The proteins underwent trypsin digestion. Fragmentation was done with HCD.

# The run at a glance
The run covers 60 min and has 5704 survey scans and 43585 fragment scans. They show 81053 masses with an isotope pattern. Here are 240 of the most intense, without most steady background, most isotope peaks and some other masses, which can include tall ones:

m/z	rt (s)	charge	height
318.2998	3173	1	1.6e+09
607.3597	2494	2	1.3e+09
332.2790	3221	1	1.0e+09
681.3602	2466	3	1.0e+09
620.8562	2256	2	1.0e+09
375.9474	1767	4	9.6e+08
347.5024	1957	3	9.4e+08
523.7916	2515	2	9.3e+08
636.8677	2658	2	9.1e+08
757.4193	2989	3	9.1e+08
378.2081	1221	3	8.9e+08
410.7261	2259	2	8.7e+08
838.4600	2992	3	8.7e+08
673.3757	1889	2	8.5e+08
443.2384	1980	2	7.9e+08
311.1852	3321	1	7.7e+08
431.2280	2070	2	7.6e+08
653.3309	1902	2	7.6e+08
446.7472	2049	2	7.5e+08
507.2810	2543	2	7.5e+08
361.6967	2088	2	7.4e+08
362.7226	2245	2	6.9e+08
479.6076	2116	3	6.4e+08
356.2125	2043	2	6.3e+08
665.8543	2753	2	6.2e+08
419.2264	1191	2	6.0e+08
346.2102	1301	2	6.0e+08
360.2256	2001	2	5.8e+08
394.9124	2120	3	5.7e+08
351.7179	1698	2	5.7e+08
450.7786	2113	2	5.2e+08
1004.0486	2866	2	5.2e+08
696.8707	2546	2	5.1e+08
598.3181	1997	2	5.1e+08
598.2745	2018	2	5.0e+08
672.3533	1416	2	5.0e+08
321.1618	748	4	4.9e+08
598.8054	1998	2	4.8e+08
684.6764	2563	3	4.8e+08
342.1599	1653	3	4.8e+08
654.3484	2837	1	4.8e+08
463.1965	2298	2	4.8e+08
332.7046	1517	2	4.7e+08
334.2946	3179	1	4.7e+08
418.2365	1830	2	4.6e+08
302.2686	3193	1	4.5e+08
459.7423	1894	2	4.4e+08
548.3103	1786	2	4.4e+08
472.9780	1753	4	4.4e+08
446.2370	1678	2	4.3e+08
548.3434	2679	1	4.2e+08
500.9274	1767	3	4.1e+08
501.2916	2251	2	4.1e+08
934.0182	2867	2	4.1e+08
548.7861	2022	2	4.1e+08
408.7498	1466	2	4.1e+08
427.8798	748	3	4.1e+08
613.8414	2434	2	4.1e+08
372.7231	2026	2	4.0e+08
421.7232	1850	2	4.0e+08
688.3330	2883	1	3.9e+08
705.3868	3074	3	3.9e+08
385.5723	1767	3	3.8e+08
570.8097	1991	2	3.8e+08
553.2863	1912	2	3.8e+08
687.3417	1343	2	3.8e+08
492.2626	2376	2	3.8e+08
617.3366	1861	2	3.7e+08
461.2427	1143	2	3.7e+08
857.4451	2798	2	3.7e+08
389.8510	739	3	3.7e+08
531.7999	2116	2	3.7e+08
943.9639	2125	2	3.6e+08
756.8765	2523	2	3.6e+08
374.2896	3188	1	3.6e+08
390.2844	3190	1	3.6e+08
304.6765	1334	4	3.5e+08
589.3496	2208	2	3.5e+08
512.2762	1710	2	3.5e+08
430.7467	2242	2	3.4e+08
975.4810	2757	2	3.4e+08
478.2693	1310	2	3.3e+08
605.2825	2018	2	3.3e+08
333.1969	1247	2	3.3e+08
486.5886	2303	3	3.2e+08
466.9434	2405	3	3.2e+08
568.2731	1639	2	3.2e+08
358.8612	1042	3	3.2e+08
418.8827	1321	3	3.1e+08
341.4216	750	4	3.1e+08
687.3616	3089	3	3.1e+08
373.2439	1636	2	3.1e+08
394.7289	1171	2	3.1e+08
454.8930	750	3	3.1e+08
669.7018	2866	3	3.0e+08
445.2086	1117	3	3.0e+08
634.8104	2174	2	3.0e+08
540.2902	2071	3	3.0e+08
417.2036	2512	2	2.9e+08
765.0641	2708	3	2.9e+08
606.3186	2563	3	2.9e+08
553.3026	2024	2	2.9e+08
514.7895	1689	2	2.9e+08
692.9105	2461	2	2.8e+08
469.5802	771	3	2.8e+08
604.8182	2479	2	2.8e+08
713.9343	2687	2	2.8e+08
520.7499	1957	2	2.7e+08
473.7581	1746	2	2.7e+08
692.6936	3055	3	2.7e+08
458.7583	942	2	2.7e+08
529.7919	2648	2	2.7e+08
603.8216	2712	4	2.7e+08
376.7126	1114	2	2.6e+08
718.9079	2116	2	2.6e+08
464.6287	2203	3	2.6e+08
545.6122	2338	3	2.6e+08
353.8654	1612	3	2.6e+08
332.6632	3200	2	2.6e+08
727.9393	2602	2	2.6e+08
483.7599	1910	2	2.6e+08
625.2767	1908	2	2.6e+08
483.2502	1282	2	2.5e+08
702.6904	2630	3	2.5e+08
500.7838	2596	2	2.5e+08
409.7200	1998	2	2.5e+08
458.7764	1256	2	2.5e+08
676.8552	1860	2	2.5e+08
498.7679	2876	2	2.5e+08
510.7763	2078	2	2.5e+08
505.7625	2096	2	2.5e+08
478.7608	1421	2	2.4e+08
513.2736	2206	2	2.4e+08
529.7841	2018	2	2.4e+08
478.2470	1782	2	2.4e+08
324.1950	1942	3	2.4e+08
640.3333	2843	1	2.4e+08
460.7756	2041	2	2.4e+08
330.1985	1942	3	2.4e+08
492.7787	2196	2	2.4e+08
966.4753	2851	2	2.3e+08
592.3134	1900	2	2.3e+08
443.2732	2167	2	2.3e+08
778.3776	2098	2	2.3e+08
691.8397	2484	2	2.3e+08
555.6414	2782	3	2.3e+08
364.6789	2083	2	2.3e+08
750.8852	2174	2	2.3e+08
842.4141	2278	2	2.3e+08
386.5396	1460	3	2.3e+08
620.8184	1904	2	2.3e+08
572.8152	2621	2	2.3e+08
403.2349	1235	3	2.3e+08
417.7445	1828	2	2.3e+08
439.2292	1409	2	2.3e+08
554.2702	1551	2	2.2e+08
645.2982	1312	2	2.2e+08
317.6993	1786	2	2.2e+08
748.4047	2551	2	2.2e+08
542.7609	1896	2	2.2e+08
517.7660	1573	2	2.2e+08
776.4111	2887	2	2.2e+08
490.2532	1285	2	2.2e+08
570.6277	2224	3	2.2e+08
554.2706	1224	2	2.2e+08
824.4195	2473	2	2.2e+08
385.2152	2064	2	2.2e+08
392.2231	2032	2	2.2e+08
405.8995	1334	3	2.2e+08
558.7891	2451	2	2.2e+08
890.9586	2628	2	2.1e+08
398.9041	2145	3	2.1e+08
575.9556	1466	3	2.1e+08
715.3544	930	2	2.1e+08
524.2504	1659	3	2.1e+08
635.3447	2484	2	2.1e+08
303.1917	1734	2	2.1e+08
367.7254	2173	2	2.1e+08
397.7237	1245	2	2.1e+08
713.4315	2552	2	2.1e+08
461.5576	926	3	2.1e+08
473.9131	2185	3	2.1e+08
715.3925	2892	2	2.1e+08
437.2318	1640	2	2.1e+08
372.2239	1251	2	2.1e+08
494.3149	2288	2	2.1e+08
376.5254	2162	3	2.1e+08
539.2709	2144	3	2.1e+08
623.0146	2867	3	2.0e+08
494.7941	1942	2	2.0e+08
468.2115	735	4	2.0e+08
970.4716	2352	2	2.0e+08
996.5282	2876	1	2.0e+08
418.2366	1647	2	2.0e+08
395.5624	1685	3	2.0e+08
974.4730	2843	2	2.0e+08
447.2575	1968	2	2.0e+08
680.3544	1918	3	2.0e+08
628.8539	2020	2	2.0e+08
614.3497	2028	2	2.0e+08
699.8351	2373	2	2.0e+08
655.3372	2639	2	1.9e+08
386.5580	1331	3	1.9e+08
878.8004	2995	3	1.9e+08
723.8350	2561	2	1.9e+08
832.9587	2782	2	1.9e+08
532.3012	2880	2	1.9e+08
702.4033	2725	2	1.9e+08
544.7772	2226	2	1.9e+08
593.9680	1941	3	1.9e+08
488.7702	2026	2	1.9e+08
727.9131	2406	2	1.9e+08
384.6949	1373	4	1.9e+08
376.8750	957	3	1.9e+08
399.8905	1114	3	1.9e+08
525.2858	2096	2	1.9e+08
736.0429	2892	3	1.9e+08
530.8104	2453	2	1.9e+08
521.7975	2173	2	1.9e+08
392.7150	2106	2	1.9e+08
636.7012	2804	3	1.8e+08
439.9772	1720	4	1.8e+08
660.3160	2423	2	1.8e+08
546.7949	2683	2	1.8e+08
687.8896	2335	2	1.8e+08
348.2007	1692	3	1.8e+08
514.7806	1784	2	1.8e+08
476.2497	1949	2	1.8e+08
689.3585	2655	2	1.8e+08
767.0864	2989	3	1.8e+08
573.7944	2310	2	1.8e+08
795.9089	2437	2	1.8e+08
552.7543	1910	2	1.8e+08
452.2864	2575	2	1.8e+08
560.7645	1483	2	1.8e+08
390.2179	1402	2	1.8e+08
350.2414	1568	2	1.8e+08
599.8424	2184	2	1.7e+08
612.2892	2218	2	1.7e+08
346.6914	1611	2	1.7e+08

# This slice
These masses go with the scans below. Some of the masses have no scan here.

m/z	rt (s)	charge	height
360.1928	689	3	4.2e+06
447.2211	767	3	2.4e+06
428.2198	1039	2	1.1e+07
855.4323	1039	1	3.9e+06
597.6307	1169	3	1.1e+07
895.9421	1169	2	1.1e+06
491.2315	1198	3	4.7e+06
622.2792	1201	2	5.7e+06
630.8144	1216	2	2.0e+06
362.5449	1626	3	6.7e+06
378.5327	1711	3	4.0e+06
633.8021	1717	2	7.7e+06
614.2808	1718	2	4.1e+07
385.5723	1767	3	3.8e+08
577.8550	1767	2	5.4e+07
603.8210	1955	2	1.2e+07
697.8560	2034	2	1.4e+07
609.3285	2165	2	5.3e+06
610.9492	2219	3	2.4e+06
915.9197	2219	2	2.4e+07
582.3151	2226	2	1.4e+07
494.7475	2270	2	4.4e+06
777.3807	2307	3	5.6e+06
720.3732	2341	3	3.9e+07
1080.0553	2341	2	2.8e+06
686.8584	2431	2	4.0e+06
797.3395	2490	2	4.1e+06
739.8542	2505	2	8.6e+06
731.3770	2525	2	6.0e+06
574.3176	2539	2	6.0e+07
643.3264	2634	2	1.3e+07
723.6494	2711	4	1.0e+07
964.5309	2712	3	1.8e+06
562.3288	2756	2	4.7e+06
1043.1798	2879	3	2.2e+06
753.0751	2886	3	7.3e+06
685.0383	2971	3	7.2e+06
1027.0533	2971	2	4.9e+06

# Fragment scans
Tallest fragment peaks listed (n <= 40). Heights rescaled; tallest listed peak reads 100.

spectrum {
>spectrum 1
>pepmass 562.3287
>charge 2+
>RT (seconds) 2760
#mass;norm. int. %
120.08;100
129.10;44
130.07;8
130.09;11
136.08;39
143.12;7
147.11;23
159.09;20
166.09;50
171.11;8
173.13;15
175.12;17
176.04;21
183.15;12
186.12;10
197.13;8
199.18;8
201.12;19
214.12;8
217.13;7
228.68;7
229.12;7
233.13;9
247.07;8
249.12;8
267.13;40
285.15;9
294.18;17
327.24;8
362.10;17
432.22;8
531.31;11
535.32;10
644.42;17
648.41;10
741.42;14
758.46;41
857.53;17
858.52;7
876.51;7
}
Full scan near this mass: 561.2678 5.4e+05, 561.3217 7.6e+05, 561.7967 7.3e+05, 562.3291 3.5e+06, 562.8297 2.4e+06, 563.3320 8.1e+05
Labelled peaks:
y1 +F: 166.09
y2 +T: 267.13
b3 +KVV: 327.24
b6 +FGI: 644.42
b7 +N: 758.46
b8 +V: 857.53
y2-H2O: 249.12
b7-NH3: 741.42
internal GI-CO: 143.12
internal GI: 171.11
internal VT-CO: 173.13
internal NV-CO: 186.12
internal VT: 201.12
internal NV: 214.12
internal GIN: 285.15
immonium F: 120.08
Peptide call: KVVFGINVTF, probability 99%

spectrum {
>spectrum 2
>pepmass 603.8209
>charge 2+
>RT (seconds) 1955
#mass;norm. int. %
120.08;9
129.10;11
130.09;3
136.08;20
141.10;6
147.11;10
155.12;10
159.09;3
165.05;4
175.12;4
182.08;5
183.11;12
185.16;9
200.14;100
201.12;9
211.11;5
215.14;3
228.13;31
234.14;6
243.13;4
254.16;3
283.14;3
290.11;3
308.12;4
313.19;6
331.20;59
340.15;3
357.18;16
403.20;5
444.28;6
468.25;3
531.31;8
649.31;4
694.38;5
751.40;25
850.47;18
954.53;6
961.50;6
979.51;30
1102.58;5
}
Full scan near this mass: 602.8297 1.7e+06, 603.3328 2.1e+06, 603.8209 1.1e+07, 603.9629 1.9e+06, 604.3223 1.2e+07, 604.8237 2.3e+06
Labelled peaks:
y1 +K: 147.11
y2 +S: 234.14
y3 +P: 331.20
y4 +L: 444.28
y5 +S: 531.31
y6 +Y: 694.38
y7 +G: 751.40
y8 +V: 850.47
y9 +E: 979.51
b2 +NI: 228.13
b3 +E: 357.18
y1-H2O: 129.10
y1-NH3: 130.09
y3-H2O: 313.19
y9-H2O: 961.50
b2-NH3: 211.11
b3-NH3: 340.15
a2: 200.14
internal SL-H2O: 183.11
internal SL: 201.12
internal IE-CO: 215.14
internal IE: 243.13
internal GYS-H2O: 290.11
internal GYS: 308.12
immonium Y: 136.08
Peptide call: NIEVGYSLPSK, probability 99%

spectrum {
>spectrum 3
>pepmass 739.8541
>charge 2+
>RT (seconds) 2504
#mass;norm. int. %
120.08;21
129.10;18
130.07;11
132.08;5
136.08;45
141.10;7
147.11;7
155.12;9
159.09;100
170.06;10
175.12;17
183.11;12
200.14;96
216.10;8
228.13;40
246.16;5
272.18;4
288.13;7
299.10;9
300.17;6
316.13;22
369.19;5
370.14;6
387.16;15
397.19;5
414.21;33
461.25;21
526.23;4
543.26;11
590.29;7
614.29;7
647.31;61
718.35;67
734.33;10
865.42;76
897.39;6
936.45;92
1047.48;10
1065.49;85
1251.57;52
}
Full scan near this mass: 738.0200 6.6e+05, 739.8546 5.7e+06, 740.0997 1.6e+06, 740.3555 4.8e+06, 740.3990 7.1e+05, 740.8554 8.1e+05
Labelled peaks:
y1 +R: 175.12
y2 +A: 246.16
y4 +SQ: 461.25
y5 +E: 590.29
y6 +G: 647.31
y7 +A: 718.35
y8 +F: 865.42
y9 +A: 936.45
y10 +E: 1065.49
y11 +W: 1251.57
b2 +NL: 228.13
b3 +W: 414.21
b4 +E: 543.26
b5 +A: 614.29
y10-H2O: 1047.48
b3-NH3: 397.19
b4-NH3: 526.23
a2: 200.14
internal LW-CO: 272.18
internal WE-CO: 288.13
internal LW: 300.17
internal WE: 316.13
internal WEA: 387.16
immonium F: 120.08
immonium W: 159.09
Peptide call: NLWEAFAGESQAR, probability 99%

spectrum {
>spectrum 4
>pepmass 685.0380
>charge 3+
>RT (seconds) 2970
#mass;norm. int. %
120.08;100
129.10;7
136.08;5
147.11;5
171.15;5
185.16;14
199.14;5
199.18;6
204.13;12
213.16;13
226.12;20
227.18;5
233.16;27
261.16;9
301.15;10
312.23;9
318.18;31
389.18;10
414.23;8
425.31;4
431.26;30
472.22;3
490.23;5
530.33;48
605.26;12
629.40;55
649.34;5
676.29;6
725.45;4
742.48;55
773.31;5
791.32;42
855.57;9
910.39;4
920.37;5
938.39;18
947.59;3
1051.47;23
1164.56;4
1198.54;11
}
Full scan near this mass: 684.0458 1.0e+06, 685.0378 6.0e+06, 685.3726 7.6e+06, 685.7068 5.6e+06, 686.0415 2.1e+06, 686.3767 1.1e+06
Labelled peaks:
y1 +K: 147.11
y2 +G: 204.13
y3 +N: 318.18
y4 +L: 431.26
y5 +V: 530.33
y6 +V: 629.40
y7 +L: 742.48
y8 +I: 855.57
b2 +FL: 261.16
b5 +PQY: 649.34
b9: 1051.47
b10 +F: 1198.54
y1-H2O: 129.10
y3-NH3: 301.15
y4-NH3: 414.23
y7-NH3: 725.45
a2: 233.16
internal VV-CO: 171.15
internal LV-CO: 185.16
internal VV: 199.14
internal IL-CO: 199.18
internal LV: 213.16
internal PQ: 226.12
internal IL: 227.18
internal LVV: 312.23
internal PQY: 389.18
internal ILVV: 425.31
internal PQYT: 490.23
internal PQYTD: 605.26
immonium F: 120.08
immonium Y: 136.08
Peptide call: FLPQYTDADFILVVLNGK, probability 99%

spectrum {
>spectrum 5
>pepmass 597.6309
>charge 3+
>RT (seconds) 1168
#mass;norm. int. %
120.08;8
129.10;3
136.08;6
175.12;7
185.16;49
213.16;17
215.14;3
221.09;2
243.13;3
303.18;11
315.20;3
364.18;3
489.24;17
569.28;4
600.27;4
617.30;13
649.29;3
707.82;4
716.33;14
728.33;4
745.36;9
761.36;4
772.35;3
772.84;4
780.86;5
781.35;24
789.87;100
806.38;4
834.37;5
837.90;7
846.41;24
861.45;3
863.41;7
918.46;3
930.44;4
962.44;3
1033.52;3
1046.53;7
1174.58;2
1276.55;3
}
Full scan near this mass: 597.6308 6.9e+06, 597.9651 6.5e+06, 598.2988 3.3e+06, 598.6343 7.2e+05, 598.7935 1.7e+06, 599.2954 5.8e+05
Labelled peaks:
y1 +R: 175.12
y2 +Q: 303.18
y4 +GE: 489.24
y5 +Q: 617.30
y6 +Q: 745.36
y8 +GQ: 930.44
y12++: 716.33
y13++ +F: 789.87
y14++ +L: 846.41
b2 +VL: 213.16
b7: 861.45
b8 +G: 918.46
b9 +Q: 1046.53
b10 +Q: 1174.58
y5-NH3: 600.27
y6-NH3: 728.33
y6-H2O++: 364.18
y12-NH3++: 707.82
y13-H2O++: 780.86
y13-NH3++: 781.35
y14-NH3++: 837.90
a2: 185.16
immonium F: 120.08
Peptide call: VLFSREEGQQQGEQR, probability 99%

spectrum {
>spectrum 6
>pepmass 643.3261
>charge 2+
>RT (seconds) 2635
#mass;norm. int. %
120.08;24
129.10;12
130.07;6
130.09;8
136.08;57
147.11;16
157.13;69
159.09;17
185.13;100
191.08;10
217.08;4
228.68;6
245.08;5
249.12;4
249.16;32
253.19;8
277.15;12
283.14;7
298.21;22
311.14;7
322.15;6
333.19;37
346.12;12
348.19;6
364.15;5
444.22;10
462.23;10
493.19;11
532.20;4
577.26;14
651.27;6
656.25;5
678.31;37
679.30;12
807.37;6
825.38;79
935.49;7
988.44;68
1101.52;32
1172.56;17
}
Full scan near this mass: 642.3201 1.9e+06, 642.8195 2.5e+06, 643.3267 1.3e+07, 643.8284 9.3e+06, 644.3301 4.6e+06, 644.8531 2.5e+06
Labelled peaks:
y1 +K: 147.11
y2 +W: 333.19
y3 +E: 462.23
y4 +D: 577.26
y5 +T: 678.31
y6 +F: 825.38
y7 +Y: 988.44
y8 +L: 1101.52
y9 +A: 1172.56
b2 +LA: 185.13
b3 +L: 298.21
y1-H2O: 129.10
y1-NH3: 130.09
y3-H2O: 444.22
y6-H2O: 807.37
a2: 157.13
internal TD: 217.08
internal DE: 245.08
internal FT: 249.12
internal LY-CO: 249.16
internal LY: 277.15
internal YF-CO: 283.14
internal YF: 311.14
internal TDE: 346.12
internal ALY: 348.19
internal FTD: 364.15
internal FTDE: 493.19
internal TDEW: 532.20
immonium F: 120.08
immonium Y: 136.08
immonium W: 159.09
Peptide call: LALYFTDEWK, probability 99%

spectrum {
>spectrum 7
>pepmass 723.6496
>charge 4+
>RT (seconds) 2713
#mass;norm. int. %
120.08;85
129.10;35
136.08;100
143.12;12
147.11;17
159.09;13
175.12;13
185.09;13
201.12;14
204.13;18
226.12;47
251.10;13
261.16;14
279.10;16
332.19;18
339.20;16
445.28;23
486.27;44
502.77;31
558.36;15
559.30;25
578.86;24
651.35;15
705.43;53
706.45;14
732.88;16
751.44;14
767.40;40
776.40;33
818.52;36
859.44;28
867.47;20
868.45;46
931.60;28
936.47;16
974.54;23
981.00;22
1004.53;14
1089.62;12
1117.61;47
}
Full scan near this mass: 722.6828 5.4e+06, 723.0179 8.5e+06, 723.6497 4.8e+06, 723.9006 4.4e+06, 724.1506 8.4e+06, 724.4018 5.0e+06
Labelled peaks:
y1 +K: 147.11
y2 +G: 204.13
y3 +Q: 332.19
y4 +I: 445.28
y5 +I: 558.36
y6 +F: 705.43
y7 +I: 818.52
y8 +L: 931.60
y10++ +PQ: 578.86
b4: 486.27
b8: 867.47
b9 +H: 1004.53
b9++: 502.77
b10 +L: 1117.61
b10++: 559.30
b12++ +PS: 651.35
b13++ +Y: 732.88
b14++ +S: 776.40
b16++ +PS: 868.45
b18++ +PQ: 981.00
y1-H2O: 129.10
b14-H2O++: 767.40
b16-H2O++: 859.44
a10: 1089.62
internal PS: 185.09
internal PQ: 226.12
internal SY: 251.10
internal IF: 261.16
internal PQL: 339.20
immonium F: 120.08
immonium Y: 136.08
Peptide call: RTIDPNGLHLPSYSPSPQLIFIIQGK, probability 99%

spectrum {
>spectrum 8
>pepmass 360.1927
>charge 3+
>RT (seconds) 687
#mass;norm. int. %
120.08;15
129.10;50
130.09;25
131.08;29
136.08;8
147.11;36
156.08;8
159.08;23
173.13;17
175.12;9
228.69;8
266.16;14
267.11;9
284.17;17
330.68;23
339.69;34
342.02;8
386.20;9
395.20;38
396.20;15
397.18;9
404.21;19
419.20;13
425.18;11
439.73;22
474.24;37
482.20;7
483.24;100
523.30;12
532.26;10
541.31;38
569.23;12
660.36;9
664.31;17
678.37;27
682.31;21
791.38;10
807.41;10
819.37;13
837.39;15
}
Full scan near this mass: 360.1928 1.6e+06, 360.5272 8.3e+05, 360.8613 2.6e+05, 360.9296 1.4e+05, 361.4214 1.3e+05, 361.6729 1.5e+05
Labelled peaks:
y1 +K: 147.11
y2 +H: 284.17
y5 +GSL: 541.31
y6 +H: 678.37
y6++: 339.69
y7 +E: 807.41
y7++: 404.21
y8++ +A: 439.73
y9++ +S: 483.24
b7: 682.31
y1-H2O: 129.10
y1-NH3: 130.09
y2-H2O: 266.16
y5-H2O: 523.30
y6-H2O: 660.36
y6-H2O++: 330.68
y7-H2O++: 395.20
y9-H2O++: 474.24
b7-H2O: 664.31
a2: 173.13
internal SA-CO: 131.08
internal SA: 159.08
internal EH: 267.11
internal SAEH: 425.18
Peptide call: LSAEHGSLHK, probability 99%

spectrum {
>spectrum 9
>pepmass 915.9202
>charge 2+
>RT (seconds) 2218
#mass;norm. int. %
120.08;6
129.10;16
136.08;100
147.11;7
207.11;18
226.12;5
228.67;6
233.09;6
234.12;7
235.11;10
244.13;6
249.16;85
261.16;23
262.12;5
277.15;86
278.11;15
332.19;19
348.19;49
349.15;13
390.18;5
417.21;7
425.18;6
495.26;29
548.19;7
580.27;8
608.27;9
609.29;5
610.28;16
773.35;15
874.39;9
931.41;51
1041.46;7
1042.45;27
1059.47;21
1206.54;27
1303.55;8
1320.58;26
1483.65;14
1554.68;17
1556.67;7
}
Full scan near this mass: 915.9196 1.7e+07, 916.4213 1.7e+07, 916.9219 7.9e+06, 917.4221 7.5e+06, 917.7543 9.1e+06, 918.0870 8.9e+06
Labelled peaks:
y1 +K: 147.11
y2 +N: 261.16
y3 +A: 332.19
y4 +Y: 495.26
y5 +D: 610.28
y6 +Y: 773.35
y7 +T: 874.39
y8 +G: 931.41
y9 +Q: 1059.47
y10 +F: 1206.54
y11 +N: 1320.58
y12 +Y: 1483.65
y13 +A: 1554.68
b2 +YL: 277.15
b3 +A: 348.19
y1-H2O: 129.10
y2-NH3: 244.13
y9-NH3: 1042.45
y11-NH3: 1303.55
b5-NH3: 608.27
b9-NH3: 1041.46
a2: 249.16
internal AY-CO: 207.11
internal NF-CO: 234.12
internal AY: 235.11
internal NF: 262.12
internal YN: 278.11
internal AYN: 349.15
internal NFQ: 390.18
internal YNF: 425.18
immonium F: 120.08
immonium Y: 136.08
Peptide call: YLAYNFQGTYDYANK, probability 99%

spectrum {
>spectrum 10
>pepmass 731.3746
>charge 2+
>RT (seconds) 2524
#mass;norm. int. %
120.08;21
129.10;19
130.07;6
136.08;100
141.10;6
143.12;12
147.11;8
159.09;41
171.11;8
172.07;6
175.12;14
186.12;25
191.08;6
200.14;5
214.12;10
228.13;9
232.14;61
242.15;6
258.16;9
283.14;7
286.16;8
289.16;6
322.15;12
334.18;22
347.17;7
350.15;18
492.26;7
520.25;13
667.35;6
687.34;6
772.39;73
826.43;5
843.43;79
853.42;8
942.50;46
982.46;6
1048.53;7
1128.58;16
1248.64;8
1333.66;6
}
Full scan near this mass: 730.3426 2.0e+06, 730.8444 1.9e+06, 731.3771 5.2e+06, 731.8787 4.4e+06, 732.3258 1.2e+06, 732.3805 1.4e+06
Labelled peaks:
y1 +R: 175.12
y2 +G: 232.14
y3 +N(deam): 347.17
y7: 772.39
y8 +A: 843.43
y9 +V: 942.50
y10 +W: 1128.58
b2 +GL: 171.11
b3 +Y: 334.18
b4 +W: 520.25
a2: 143.12
a4: 492.26
internal LN-CO: 200.14
internal LN: 228.13
internal WV-CO: 258.16
internal WV: 286.16
internal YW-CO: 322.15
internal YW: 350.15
immonium Y: 136.08
immonium W: 159.09
Peptide call: GLYWVAPLNTN(deam)GR, probability 99%

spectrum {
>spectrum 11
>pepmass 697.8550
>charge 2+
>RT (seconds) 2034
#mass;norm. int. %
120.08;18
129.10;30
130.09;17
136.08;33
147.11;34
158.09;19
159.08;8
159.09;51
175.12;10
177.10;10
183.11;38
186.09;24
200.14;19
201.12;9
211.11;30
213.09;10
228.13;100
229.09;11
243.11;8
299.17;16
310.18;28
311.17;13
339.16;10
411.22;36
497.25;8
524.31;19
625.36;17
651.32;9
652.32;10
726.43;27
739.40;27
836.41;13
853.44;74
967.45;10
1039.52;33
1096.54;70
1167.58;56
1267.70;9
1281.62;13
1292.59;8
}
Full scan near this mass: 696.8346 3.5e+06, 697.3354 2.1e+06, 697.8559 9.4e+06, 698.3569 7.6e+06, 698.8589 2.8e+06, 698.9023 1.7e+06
Labelled peaks:
y1 +K: 147.11
y2 +Y: 310.18
y3 +T: 411.22
y4 +L: 524.31
y5 +T: 625.36
y6 +N: 739.40
y7 +N: 853.44
y8 +W: 1039.52
y9 +G: 1096.54
y10 +A: 1167.58
y11 +N: 1281.62
b2 +LN: 228.13
b3 +A: 299.17
y1-H2O: 129.10
y1-NH3: 130.09
y7-NH3: 836.41
b2-NH3: 211.11
b4-NH3: 339.16
a2: 200.14
internal NA-CO: 158.09
internal NA: 186.09
internal NN: 229.09
internal NAG: 243.11
immonium Y: 136.08
immonium W: 159.09
Peptide call: LNAGWNNTLTYK, probability 99%

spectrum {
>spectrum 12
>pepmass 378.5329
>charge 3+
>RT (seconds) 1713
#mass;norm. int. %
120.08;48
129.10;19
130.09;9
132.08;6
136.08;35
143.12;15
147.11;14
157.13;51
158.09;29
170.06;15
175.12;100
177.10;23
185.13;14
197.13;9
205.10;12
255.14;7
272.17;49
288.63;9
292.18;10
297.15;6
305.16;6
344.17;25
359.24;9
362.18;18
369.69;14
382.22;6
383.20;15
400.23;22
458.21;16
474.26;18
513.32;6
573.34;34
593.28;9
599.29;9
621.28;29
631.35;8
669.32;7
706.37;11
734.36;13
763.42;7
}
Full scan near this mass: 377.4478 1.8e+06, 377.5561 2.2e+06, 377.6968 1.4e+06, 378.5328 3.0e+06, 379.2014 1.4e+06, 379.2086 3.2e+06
Labelled peaks:
y1 +R: 175.12
y2 +P: 272.17
y3 +Q: 400.23
y4 +L: 513.32
b3 +WRD: 458.21
b4 +Y: 621.28
b5 +L: 734.36
y1-NH3: 158.09
y2-NH3: 255.14
y3-H2O: 382.22
y3-NH3: 383.20
a4: 593.28
a5: 706.37
immonium Y: 136.08
Peptide call: WRDYLQPR, probability 99%

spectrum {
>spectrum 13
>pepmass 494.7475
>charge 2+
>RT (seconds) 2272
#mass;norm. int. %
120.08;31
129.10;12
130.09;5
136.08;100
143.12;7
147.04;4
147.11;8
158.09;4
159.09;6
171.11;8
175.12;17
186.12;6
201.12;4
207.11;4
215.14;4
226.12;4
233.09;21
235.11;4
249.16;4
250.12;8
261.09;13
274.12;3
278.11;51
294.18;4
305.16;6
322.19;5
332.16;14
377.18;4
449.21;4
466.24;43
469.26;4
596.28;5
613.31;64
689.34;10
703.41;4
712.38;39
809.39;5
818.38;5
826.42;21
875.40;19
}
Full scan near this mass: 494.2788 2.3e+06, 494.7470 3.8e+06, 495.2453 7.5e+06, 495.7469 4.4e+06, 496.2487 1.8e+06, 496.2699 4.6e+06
Labelled peaks:
y1 +R: 175.12
y2 +F: 322.19
y3 +F: 469.26
y5 +GY: 689.34
y6 +E: 818.38
y7 +G: 875.40
b2 +LG: 171.11
y1-NH3: 158.09
y2-NH3: 305.16
a2: 143.12
immonium F: 120.08
immonium Y: 136.08
Peptide call: LGEGYFFR, probability 90%

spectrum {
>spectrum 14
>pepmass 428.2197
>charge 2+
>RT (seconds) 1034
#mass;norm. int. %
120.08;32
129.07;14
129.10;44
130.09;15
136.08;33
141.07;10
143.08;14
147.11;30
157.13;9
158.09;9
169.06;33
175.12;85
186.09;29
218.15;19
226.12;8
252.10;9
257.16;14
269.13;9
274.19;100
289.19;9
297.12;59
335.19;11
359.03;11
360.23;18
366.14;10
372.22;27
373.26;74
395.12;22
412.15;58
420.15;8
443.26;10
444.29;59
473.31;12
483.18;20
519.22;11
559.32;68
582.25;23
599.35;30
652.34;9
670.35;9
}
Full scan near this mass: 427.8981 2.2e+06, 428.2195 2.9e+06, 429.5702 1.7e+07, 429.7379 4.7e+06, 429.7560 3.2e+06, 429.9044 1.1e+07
Labelled peaks:
y1 +R: 175.12
y2 +V: 274.19
y3 +V: 373.26
y4 +A: 444.29
y5 +D: 559.32
b2 +(pyro)-QG: 169.06
b3 +Q: 297.12
b4 +D: 412.15
b5 +A: 483.18
b6 +V: 582.25
y1-NH3: 158.09
y2-NH3: 257.16
y6-NH3: 670.35
y6-H2O++: 335.19
b4-NH3: 395.12
a2: 141.07
a3: 269.13
internal GQ: 186.09
Peptide call: (pyro)-QGQDAVVR, probability 99%

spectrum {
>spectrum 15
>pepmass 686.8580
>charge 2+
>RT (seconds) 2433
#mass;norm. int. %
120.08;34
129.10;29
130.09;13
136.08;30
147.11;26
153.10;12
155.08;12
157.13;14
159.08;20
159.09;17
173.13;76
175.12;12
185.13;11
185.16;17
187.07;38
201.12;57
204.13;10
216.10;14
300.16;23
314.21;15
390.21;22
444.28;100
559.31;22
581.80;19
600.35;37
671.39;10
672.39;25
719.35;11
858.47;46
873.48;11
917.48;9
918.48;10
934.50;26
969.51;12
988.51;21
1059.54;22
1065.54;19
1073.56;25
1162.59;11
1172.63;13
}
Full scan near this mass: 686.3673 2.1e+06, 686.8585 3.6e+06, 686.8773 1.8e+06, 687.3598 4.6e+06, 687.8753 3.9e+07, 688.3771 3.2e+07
Labelled peaks:
y1 +K: 147.11
y4 +PSI: 444.28
y5 +D: 559.31
y6 +I: 672.39
y7 +W: 858.47
y9 +SQ: 1073.56
b2 +GE: 187.07
b3 +L: 300.16
y1-H2O: 129.10
y1-NH3: 130.09
y8-NH3: 969.51
a2: 159.08
immonium W: 159.09
Peptide call: GELSQWIDPSIK, probability 99%

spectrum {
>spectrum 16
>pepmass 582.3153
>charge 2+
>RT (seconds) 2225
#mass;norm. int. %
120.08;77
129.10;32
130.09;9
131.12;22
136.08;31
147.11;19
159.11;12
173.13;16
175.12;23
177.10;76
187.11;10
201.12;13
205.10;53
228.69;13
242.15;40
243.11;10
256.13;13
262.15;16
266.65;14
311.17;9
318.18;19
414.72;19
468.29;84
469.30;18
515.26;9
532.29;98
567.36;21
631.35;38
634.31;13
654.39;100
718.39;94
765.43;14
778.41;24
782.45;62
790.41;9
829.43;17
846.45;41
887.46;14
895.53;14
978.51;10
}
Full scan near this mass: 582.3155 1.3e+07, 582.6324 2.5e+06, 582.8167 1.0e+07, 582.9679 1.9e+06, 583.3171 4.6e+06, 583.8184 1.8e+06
Labelled peaks:
y1 +R: 175.12
y4 +PLM(ox): 532.29
y6 +SV: 718.39
y7 +Q: 846.45
b2 +GF: 205.10
b3 +L: 318.18
y4-CH4SO: 468.29
y5-CH4SO: 567.36
y6-CH4SO: 654.39
y7-CH4SO: 782.45
y7-NH3: 829.43
y7-H2O++: 414.72
y8-CH4SO: 895.53
b5-H2O: 515.26
a2: 177.10
internal SV-CO: 159.11
internal SV: 187.11
internal LQ: 242.15
immonium F: 120.08
Peptide call: GFLQSVPLM(ox)R, probability 99%

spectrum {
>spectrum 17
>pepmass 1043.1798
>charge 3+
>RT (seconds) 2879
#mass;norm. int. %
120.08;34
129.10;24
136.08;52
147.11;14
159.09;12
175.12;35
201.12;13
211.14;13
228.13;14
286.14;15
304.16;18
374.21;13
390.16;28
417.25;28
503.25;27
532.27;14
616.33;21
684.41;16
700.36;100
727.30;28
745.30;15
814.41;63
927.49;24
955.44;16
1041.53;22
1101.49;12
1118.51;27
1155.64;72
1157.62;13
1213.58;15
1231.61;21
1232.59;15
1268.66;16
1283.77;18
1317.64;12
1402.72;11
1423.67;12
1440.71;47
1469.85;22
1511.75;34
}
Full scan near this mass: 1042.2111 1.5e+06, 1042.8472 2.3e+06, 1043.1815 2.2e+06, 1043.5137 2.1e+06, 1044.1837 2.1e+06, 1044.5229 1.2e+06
Labelled peaks:
y1 +R: 175.12
y2 +E: 304.16
y3 +I: 417.25
y4 +D: 532.27
y6 +PA: 700.36
y7 +N: 814.41
y8 +L: 927.49
y9 +N: 1041.53
y11 +IN: 1268.66
y13 +GD: 1440.71
y14 +A: 1511.75
b9: 745.30
b11 +PL: 955.44
b12 +Y: 1118.51
y13-NH3: 1423.67
b9-H2O: 727.30
b12-NH3: 1101.49
b13-H2O: 1213.58
internal PL: 211.14
internal IN: 228.13
internal IDG: 286.14
internal PLY: 374.21
immonium Y: 136.08
Peptide call: GAGTN(deam)GNTAPLYIIDGVAGDINNLNPADIER as its M+1 isotope, probability 70% or GAGTNGN(deam)TAPLYIIDGVAGDINNLNPADIER as its M+1 isotope, probability 15%

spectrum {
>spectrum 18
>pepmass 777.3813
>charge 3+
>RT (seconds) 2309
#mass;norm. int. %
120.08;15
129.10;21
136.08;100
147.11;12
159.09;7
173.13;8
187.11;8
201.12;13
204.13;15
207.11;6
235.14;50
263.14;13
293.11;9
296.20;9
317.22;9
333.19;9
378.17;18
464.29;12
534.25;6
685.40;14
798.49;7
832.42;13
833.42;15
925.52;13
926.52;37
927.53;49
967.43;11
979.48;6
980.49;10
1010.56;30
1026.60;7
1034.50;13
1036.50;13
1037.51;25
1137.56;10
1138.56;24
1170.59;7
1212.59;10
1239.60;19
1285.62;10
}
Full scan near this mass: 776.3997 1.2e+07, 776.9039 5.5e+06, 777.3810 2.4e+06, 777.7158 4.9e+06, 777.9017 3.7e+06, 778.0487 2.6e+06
Labelled peaks:
y1 +K: 147.11
y2 +G: 204.13
y3 +L: 317.22
y4 +F: 464.29
y10: 1212.59
y18++: 1034.50
b2 +YV: 263.14
b3 +D: 378.17
y1-H2O: 129.10
y2-NH3: 187.11
a2: 235.14
immonium F: 120.08
immonium Y: 136.08
Peptide call: YVDVNGDNKIDQYDQVFLGK, probability 90%

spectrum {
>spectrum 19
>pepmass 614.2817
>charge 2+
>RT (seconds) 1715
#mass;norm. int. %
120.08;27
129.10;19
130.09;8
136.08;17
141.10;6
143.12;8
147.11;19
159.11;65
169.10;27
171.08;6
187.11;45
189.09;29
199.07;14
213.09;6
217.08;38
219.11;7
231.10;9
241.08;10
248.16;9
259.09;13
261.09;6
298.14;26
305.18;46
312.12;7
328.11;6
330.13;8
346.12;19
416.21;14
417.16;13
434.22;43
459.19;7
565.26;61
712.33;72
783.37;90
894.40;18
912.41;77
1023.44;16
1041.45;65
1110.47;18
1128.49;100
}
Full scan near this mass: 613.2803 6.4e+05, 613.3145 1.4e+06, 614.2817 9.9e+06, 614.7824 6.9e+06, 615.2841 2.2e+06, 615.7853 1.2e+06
Labelled peaks:
y1 +K: 147.11
y2 +T: 248.16
y3 +G: 305.18
y4 +E: 434.22
y5 +M: 565.26
y6 +F: 712.33
y7 +A: 783.37
y8 +E: 912.41
y9 +E: 1041.45
y10 +S: 1128.49
b2 +VS: 187.11
y1-H2O: 129.10
y1-NH3: 130.09
y4-H2O: 416.21
y8-H2O: 894.40
y9-H2O: 1023.44
y10-H2O: 1110.47
b2-H2O: 169.10
b3-H2O: 298.14
a2: 159.11
internal SE-CO: 189.09
internal SE-H2O: 199.07
internal SE: 217.08
internal AF: 219.11
internal EE-CO: 231.10
internal EE-H2O: 241.08
internal EE: 259.09
internal ME: 261.09
internal EEA-H2O: 312.12
internal SEE-H2O: 328.11
internal EEA: 330.13
internal SEE: 346.12
immonium F: 120.08
Peptide call: VSEEAFMEGTK, probability 99%

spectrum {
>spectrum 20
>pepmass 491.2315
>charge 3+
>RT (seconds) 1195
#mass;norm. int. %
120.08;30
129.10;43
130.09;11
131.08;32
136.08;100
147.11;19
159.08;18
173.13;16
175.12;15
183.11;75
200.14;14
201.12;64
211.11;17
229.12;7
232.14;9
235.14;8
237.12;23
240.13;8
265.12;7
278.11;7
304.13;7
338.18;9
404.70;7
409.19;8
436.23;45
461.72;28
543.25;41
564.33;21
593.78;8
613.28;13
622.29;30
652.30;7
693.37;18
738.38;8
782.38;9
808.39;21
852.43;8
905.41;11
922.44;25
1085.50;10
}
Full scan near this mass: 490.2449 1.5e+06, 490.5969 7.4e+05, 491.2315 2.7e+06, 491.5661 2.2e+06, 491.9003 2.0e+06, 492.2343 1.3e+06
Labelled peaks: none made
Peptide call: not identified

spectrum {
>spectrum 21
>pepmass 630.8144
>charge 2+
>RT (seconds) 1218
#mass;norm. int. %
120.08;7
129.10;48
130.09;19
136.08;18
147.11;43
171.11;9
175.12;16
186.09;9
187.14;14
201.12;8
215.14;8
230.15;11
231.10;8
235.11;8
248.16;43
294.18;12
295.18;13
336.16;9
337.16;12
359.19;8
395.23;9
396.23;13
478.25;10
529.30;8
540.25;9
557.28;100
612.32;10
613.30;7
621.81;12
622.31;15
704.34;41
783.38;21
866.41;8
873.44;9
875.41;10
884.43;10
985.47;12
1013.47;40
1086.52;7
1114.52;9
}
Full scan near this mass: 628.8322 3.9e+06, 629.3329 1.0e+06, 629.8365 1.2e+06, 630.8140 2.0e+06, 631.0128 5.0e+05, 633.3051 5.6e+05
Labelled peaks:
y1 +K: 147.11
y2 +T: 248.16
y4 +TE: 478.25
y6 +PE: 704.34
b4: 557.28
b6 +PE: 783.38
b7 +T: 884.43
b8 +E: 1013.47
b9 +T: 1114.52
y1-H2O: 129.10
y1-NH3: 130.09
y2-H2O: 230.15
y3-H2O: 359.19
b4-NH3: 540.25
b7-H2O: 866.41
a8: 985.47
a9: 1086.52
p-H2O++: 621.81
internal ET: 231.10
p-H2O++ M+1: 622.31
Peptide call: RVWDPETETK, probability 99%

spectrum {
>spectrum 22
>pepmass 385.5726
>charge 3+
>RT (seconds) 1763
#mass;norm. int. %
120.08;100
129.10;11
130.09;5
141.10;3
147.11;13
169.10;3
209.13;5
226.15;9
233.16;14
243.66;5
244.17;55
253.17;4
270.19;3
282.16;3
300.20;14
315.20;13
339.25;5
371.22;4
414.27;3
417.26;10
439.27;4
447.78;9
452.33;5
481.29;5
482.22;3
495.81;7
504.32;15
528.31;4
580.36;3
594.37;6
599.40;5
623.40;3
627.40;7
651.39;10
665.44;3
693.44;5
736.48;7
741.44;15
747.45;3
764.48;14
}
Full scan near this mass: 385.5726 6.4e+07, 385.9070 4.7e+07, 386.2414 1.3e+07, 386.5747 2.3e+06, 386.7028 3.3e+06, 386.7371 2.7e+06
Labelled peaks:
y1 +K: 147.11
y2 +P: 244.17
y3 +A: 315.20
y4 +V: 414.27
y5 +N: 528.31
y8++ +RPI: 447.78
y9++ +L: 504.32
b3 +FLR: 417.26
b3++: 209.13
b5 +PI: 627.40
b6 +N: 741.44
b6++: 371.22
y1-H2O: 129.10
y1-NH3: 130.09
y2-H2O: 226.15
y8-NH3++: 439.27
a2: 233.16
a5: 599.40
internal AP-CO: 141.10
internal AP: 169.10
internal LR: 270.19
internal RPIN: 481.29
immonium F: 120.08
Peptide call: FLRPINVAPK, probability 99%

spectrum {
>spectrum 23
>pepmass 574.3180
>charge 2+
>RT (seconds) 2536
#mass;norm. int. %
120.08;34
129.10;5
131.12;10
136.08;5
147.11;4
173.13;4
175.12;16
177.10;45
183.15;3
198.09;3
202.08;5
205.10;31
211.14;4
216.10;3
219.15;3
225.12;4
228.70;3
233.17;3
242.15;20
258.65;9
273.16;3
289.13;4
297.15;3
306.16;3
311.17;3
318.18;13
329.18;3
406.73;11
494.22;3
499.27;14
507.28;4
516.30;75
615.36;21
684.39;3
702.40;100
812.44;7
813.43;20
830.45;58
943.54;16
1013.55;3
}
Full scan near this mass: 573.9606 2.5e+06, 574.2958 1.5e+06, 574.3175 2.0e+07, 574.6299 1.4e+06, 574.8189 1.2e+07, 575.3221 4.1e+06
Relative to scan 16, the neutral mass is about 15.99 Da lighter. Shared peaks include that scan's b2, b3 and y1. Shifted by that mass: that scan's y4 to 516.30, y6 to 702.40, y7 to 830.45.
Labelled peaks:
y1 +R: 175.12
y2 +M: 306.16
y4 +PL: 516.30
y5 +V: 615.36
y6 +S: 702.40
y7 +Q: 830.45
y8 +L: 943.54
b2 +GF: 205.10
b3 +L: 318.18
y2-NH3: 289.13
y4-NH3: 499.27
y6-H2O: 684.39
y7-H2O: 812.44
y7-NH3: 813.43
y7-H2O++: 406.73
a2: 177.10
internal PL-CO: 183.15
internal QS-H2O: 198.09
internal PL: 211.14
internal QS: 216.10
internal LQ: 242.15
internal LQS-H2O: 311.17
internal LQS: 329.18
immonium F: 120.08
Peptide call: GFLQSVPLMR, probability 99%

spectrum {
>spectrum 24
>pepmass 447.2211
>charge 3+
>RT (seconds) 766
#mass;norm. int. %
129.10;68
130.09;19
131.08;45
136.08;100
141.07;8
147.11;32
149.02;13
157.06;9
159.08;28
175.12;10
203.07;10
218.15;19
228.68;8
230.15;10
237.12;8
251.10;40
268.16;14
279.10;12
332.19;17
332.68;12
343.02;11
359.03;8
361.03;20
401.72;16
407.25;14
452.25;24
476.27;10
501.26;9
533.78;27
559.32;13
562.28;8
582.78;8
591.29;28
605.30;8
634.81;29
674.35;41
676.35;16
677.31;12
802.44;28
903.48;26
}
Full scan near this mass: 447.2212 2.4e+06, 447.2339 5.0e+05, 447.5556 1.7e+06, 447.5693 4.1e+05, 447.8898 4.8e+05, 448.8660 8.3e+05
Labelled peaks:
y1 +K: 147.11
y2 +A: 218.15
y3 +N: 332.19
y5 +NI: 559.32
y6 +D: 674.35
y7 +K: 802.44
y7++: 401.72
y8 +T: 903.48
y8++: 452.25
y9++ +Y: 533.78
y10++ +D: 591.29
y11++ +S: 634.81
b2 +AS: 159.08
y1-H2O: 129.10
y1-NH3: 130.09
y10-NH3++: 582.78
b2-H2O: 141.07
a2: 131.08
internal SD: 203.07
internal TK: 230.15
internal DY-CO: 251.10
internal DY: 279.10
immonium Y: 136.08
Peptide call: ASDYTKDNINAK, probability 99%

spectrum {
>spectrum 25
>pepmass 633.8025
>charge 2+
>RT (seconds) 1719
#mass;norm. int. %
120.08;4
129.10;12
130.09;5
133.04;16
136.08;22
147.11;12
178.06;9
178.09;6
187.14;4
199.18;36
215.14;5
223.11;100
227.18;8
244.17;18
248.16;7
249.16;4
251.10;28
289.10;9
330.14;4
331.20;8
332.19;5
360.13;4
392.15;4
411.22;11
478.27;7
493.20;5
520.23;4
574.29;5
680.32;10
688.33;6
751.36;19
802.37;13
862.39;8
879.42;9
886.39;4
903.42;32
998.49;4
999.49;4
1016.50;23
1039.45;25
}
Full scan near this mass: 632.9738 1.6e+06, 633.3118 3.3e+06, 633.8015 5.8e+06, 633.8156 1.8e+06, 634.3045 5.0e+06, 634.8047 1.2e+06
Labelled peaks:
y1 +K: 147.11
y2 +T: 248.16
y3 +Y: 411.22
y4 +Y: 574.29
y5 +N: 688.33
y6 +N: 802.37
y7 +T: 903.42
y8 +L: 1016.50
b2 +SY: 251.10
y1-H2O: 129.10
y1-NH3: 130.09
y7-NH3: 886.39
y8-H2O: 998.49
a2: 223.11
internal LT-CO: 187.14
internal LT: 215.14
internal TNN: 330.14
internal NNY: 392.15
internal TNNY: 493.20
immonium Y: 136.08
y8-H2O M+1: 999.49
Peptide call: SYLTNNYYTK, probability 99%

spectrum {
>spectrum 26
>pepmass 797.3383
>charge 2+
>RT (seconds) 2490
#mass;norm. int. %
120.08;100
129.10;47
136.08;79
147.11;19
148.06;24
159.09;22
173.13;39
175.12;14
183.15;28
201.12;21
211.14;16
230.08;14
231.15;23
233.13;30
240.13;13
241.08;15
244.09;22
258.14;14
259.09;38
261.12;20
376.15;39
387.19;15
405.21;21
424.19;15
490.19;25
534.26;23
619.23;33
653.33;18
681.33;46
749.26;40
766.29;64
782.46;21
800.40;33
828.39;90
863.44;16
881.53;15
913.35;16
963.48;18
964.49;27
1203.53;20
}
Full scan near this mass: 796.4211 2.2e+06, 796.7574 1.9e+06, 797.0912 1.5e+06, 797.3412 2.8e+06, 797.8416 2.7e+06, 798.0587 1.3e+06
Labelled peaks:
y1 +E: 148.06
y6: 766.29
y7 +F: 913.35
b2 +KE: 258.14
b3 +E: 387.19
b4 +F: 534.26
b5 +F: 681.33
b6 +F: 828.39
b9 +PYD: 1203.53
y2-H2O: 259.09
y6-NH3: 749.26
b2-H2O: 240.13
a5: 653.33
a6: 800.40
internal DN: 230.08
internal PY-CO: 233.13
internal NE: 244.09
internal PY: 261.12
internal PYD: 376.15
internal EFF: 424.19
internal PYDN: 490.19
internal PYDNE: 619.23
immonium F: 120.08
immonium Y: 136.08
Peptide call: KEEFFFPYDNEE, probability 99%

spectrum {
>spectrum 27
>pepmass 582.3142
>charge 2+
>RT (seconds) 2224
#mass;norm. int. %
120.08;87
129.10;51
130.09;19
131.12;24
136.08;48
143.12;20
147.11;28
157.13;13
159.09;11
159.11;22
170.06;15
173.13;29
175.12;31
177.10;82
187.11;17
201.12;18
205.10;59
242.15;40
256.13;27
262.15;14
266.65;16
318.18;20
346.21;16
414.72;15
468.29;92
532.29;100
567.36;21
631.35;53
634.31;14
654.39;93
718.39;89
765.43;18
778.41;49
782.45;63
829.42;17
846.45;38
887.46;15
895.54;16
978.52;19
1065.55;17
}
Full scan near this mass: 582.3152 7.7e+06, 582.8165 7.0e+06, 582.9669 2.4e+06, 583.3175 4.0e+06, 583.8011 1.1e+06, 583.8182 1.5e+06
Same precursor as scan 16 and at about the same time. Shared peaks include scan 16's b2, b3, y1, y4, y6 and y7.
Labelled peaks:
y1 +R: 175.12
y4 +PLM(ox): 532.29
y6 +SV: 718.39
y7 +Q: 846.45
b2 +GF: 205.10
b3 +L: 318.18
y4-CH4SO: 468.29
y5-CH4SO: 567.36
y6-CH4SO: 654.39
y7-CH4SO: 782.45
y7-NH3: 829.42
y7-H2O++: 414.72
y8-CH4SO: 895.54
a2: 177.10
internal SV-CO: 159.11
internal SV: 187.11
internal LQ: 242.15
immonium F: 120.08
Peptide call: GFLQSVPLM(ox)R, probability 99%

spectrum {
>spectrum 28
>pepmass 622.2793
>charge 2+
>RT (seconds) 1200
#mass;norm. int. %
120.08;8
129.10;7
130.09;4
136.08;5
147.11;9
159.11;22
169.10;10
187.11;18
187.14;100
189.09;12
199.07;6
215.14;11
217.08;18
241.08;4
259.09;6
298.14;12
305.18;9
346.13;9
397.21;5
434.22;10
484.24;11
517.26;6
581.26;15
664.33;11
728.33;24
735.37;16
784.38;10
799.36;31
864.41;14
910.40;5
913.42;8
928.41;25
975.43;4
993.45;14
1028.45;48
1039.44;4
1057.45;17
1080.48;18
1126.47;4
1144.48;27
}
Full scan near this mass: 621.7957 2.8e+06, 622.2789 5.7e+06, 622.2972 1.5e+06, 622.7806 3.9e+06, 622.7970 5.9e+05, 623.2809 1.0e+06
Relative to scan 19, the neutral mass is about 16.00 Da heavier. Shared peaks include that scan's b2, y1, y3 and y4. Moved by the same mass: that scan's y5 to 581.26, y6 to 728.33, y7 to 799.36, y8 to 928.41, y9 to 1057.45.
Labelled peaks:
y1 +K: 147.11
y3 +GT: 305.18
y4 +E: 434.22
y5 +M(ox): 581.26
y6 +F: 728.33
y7 +A: 799.36
y8 +E: 928.41
y9 +E: 1057.45
y10 +S: 1144.48
b2 +VS: 187.11
y1-H2O: 129.10
y1-NH3: 130.09
y5-CH4SO: 517.26
y6-CH4SO: 664.33
y7-CH4SO: 735.37
y8-CH4SO: 864.41
y8-H2O: 910.40
y9-CH4SO: 993.45
y9-H2O: 1039.44
y10-CH4SO: 1080.48
y10-H2O: 1126.47
b2-H2O: 169.10
b3-H2O: 298.14
a2: 159.11
internal SE-CO: 189.09
internal SE-H2O: 199.07
internal SE: 217.08
internal EE-H2O: 241.08
internal EE: 259.09
internal SEE: 346.13
immonium F: 120.08
Peptide call: VSEEAFM(ox)EGTK, probability 99%

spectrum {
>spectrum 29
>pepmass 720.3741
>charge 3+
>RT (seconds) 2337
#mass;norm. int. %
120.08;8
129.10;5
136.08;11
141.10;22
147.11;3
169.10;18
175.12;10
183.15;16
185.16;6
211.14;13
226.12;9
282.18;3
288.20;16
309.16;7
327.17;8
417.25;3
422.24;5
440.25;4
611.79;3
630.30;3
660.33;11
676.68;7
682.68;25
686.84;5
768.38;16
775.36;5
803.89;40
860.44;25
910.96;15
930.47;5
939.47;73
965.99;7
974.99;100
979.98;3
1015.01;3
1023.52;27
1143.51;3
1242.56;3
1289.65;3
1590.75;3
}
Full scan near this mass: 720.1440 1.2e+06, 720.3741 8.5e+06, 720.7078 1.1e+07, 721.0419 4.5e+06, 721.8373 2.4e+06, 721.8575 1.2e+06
Labelled peaks:
y1 +R: 175.12
y2 +L: 288.20
y3 +E: 417.25
y5 +NE: 660.33
y6 +D: 775.36
y10++: 630.30
y11++ +L: 686.84
y12++ +Y: 768.38
y13++ +A: 803.89
y14++ +I: 860.44
y15++ +T: 910.96
y16++ +G: 939.47
y17++ +A: 974.99
y18++ +P: 1023.52
y18+++: 682.68
b2 +LP: 211.14
b3 +A: 282.18
b5 +GT: 440.25
y9-NH3: 1143.51
y10-NH3: 1242.56
y16-H2O++: 930.47
y17-H2O++: 965.99
b5-H2O: 422.24
a2: 183.15
internal PA-CO: 141.10
internal PA: 169.10
internal PAG: 226.12
internal PAGT: 327.17
immonium Y: 136.08
Peptide call: LPAGTIAYLVNRDDNEELR, probability 99%

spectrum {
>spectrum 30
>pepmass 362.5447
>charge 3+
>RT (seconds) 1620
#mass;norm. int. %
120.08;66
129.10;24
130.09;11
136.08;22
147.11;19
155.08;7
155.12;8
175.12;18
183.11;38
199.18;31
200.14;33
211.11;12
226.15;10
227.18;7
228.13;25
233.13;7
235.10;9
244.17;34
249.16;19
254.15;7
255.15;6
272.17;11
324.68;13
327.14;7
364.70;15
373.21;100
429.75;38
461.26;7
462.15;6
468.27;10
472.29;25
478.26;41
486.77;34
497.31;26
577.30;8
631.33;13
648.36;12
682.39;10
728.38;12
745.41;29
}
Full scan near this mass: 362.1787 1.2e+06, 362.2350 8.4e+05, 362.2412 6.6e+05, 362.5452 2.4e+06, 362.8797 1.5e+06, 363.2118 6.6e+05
Labelled peaks:
y1 +R: 175.12
y2 +P: 272.17
y5 +YGR: 648.36
y5++: 324.68
y6 +P: 745.41
y6++: 373.21
y7++ +L: 429.75
y8++ +N: 486.77
b2 +LN: 228.13
y2-NH3: 255.15
y4-NH3: 468.27
y5-NH3: 631.33
y6-NH3: 728.38
y6-NH3++: 364.70
y8-NH3++: 478.26
b2-NH3: 211.11
a2: 200.14
immonium Y: 136.08
Peptide call: LNLPYGRPR, probability 99%

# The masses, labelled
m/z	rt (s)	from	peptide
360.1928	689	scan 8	LSAEHGSLHK
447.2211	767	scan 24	ASDYTKDNINAK
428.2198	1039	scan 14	(pyro)-QGQDAVVR
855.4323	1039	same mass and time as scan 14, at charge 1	(pyro)-QGQDAVVR
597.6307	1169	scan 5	VLFSREEGQQQGEQR
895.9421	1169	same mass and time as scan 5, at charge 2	VLFSREEGQQQGEQR
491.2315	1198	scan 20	unlabelled
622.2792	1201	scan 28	VSEEAFM(ox)EGTK
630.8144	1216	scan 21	RVWDPETETK
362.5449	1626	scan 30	LNLPYGRPR
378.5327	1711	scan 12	WRDYLQPR
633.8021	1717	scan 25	SYLTNNYYTK
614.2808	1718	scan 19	VSEEAFMEGTK
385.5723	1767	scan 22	FLRPINVAPK
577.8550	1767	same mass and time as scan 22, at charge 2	FLRPINVAPK
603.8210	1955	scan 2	NIEVGYSLPSK
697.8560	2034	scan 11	LNAGWNNTLTYK
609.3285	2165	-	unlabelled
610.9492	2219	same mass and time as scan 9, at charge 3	YLAYNFQGTYDYANK
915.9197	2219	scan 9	YLAYNFQGTYDYANK
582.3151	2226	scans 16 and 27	GFLQSVPLM(ox)R
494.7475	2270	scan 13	LGEGYFFR
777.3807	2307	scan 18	YVDVNGDNKIDQYDQVFLGK
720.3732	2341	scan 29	LPAGTIAYLVNRDDNEELR
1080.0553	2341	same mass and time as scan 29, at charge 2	LPAGTIAYLVNRDDNEELR
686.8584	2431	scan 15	GELSQWIDPSIK
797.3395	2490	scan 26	KEEFFFPYDNEE
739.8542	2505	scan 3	NLWEAFAGESQAR
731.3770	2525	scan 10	GLYWVAPLNTN(deam)GR
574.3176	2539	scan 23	GFLQSVPLMR
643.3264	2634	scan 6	LALYFTDEWK
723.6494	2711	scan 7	RTIDPNGLHLPSYSPSPQLIFIIQGK
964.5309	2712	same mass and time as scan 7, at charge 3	RTIDPNGLHLPSYSPSPQLIFIIQGK
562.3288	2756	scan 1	KVVFGINVTF
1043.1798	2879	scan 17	GAGTN(deam)GNTAPLYIIDGVAGDINNLNPADIER as its M+1 isotope (uncertain)
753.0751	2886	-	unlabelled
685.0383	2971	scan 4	FLPQYTDADFILVVLNGK
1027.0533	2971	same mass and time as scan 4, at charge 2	FLPQYTDADFILVVLNGK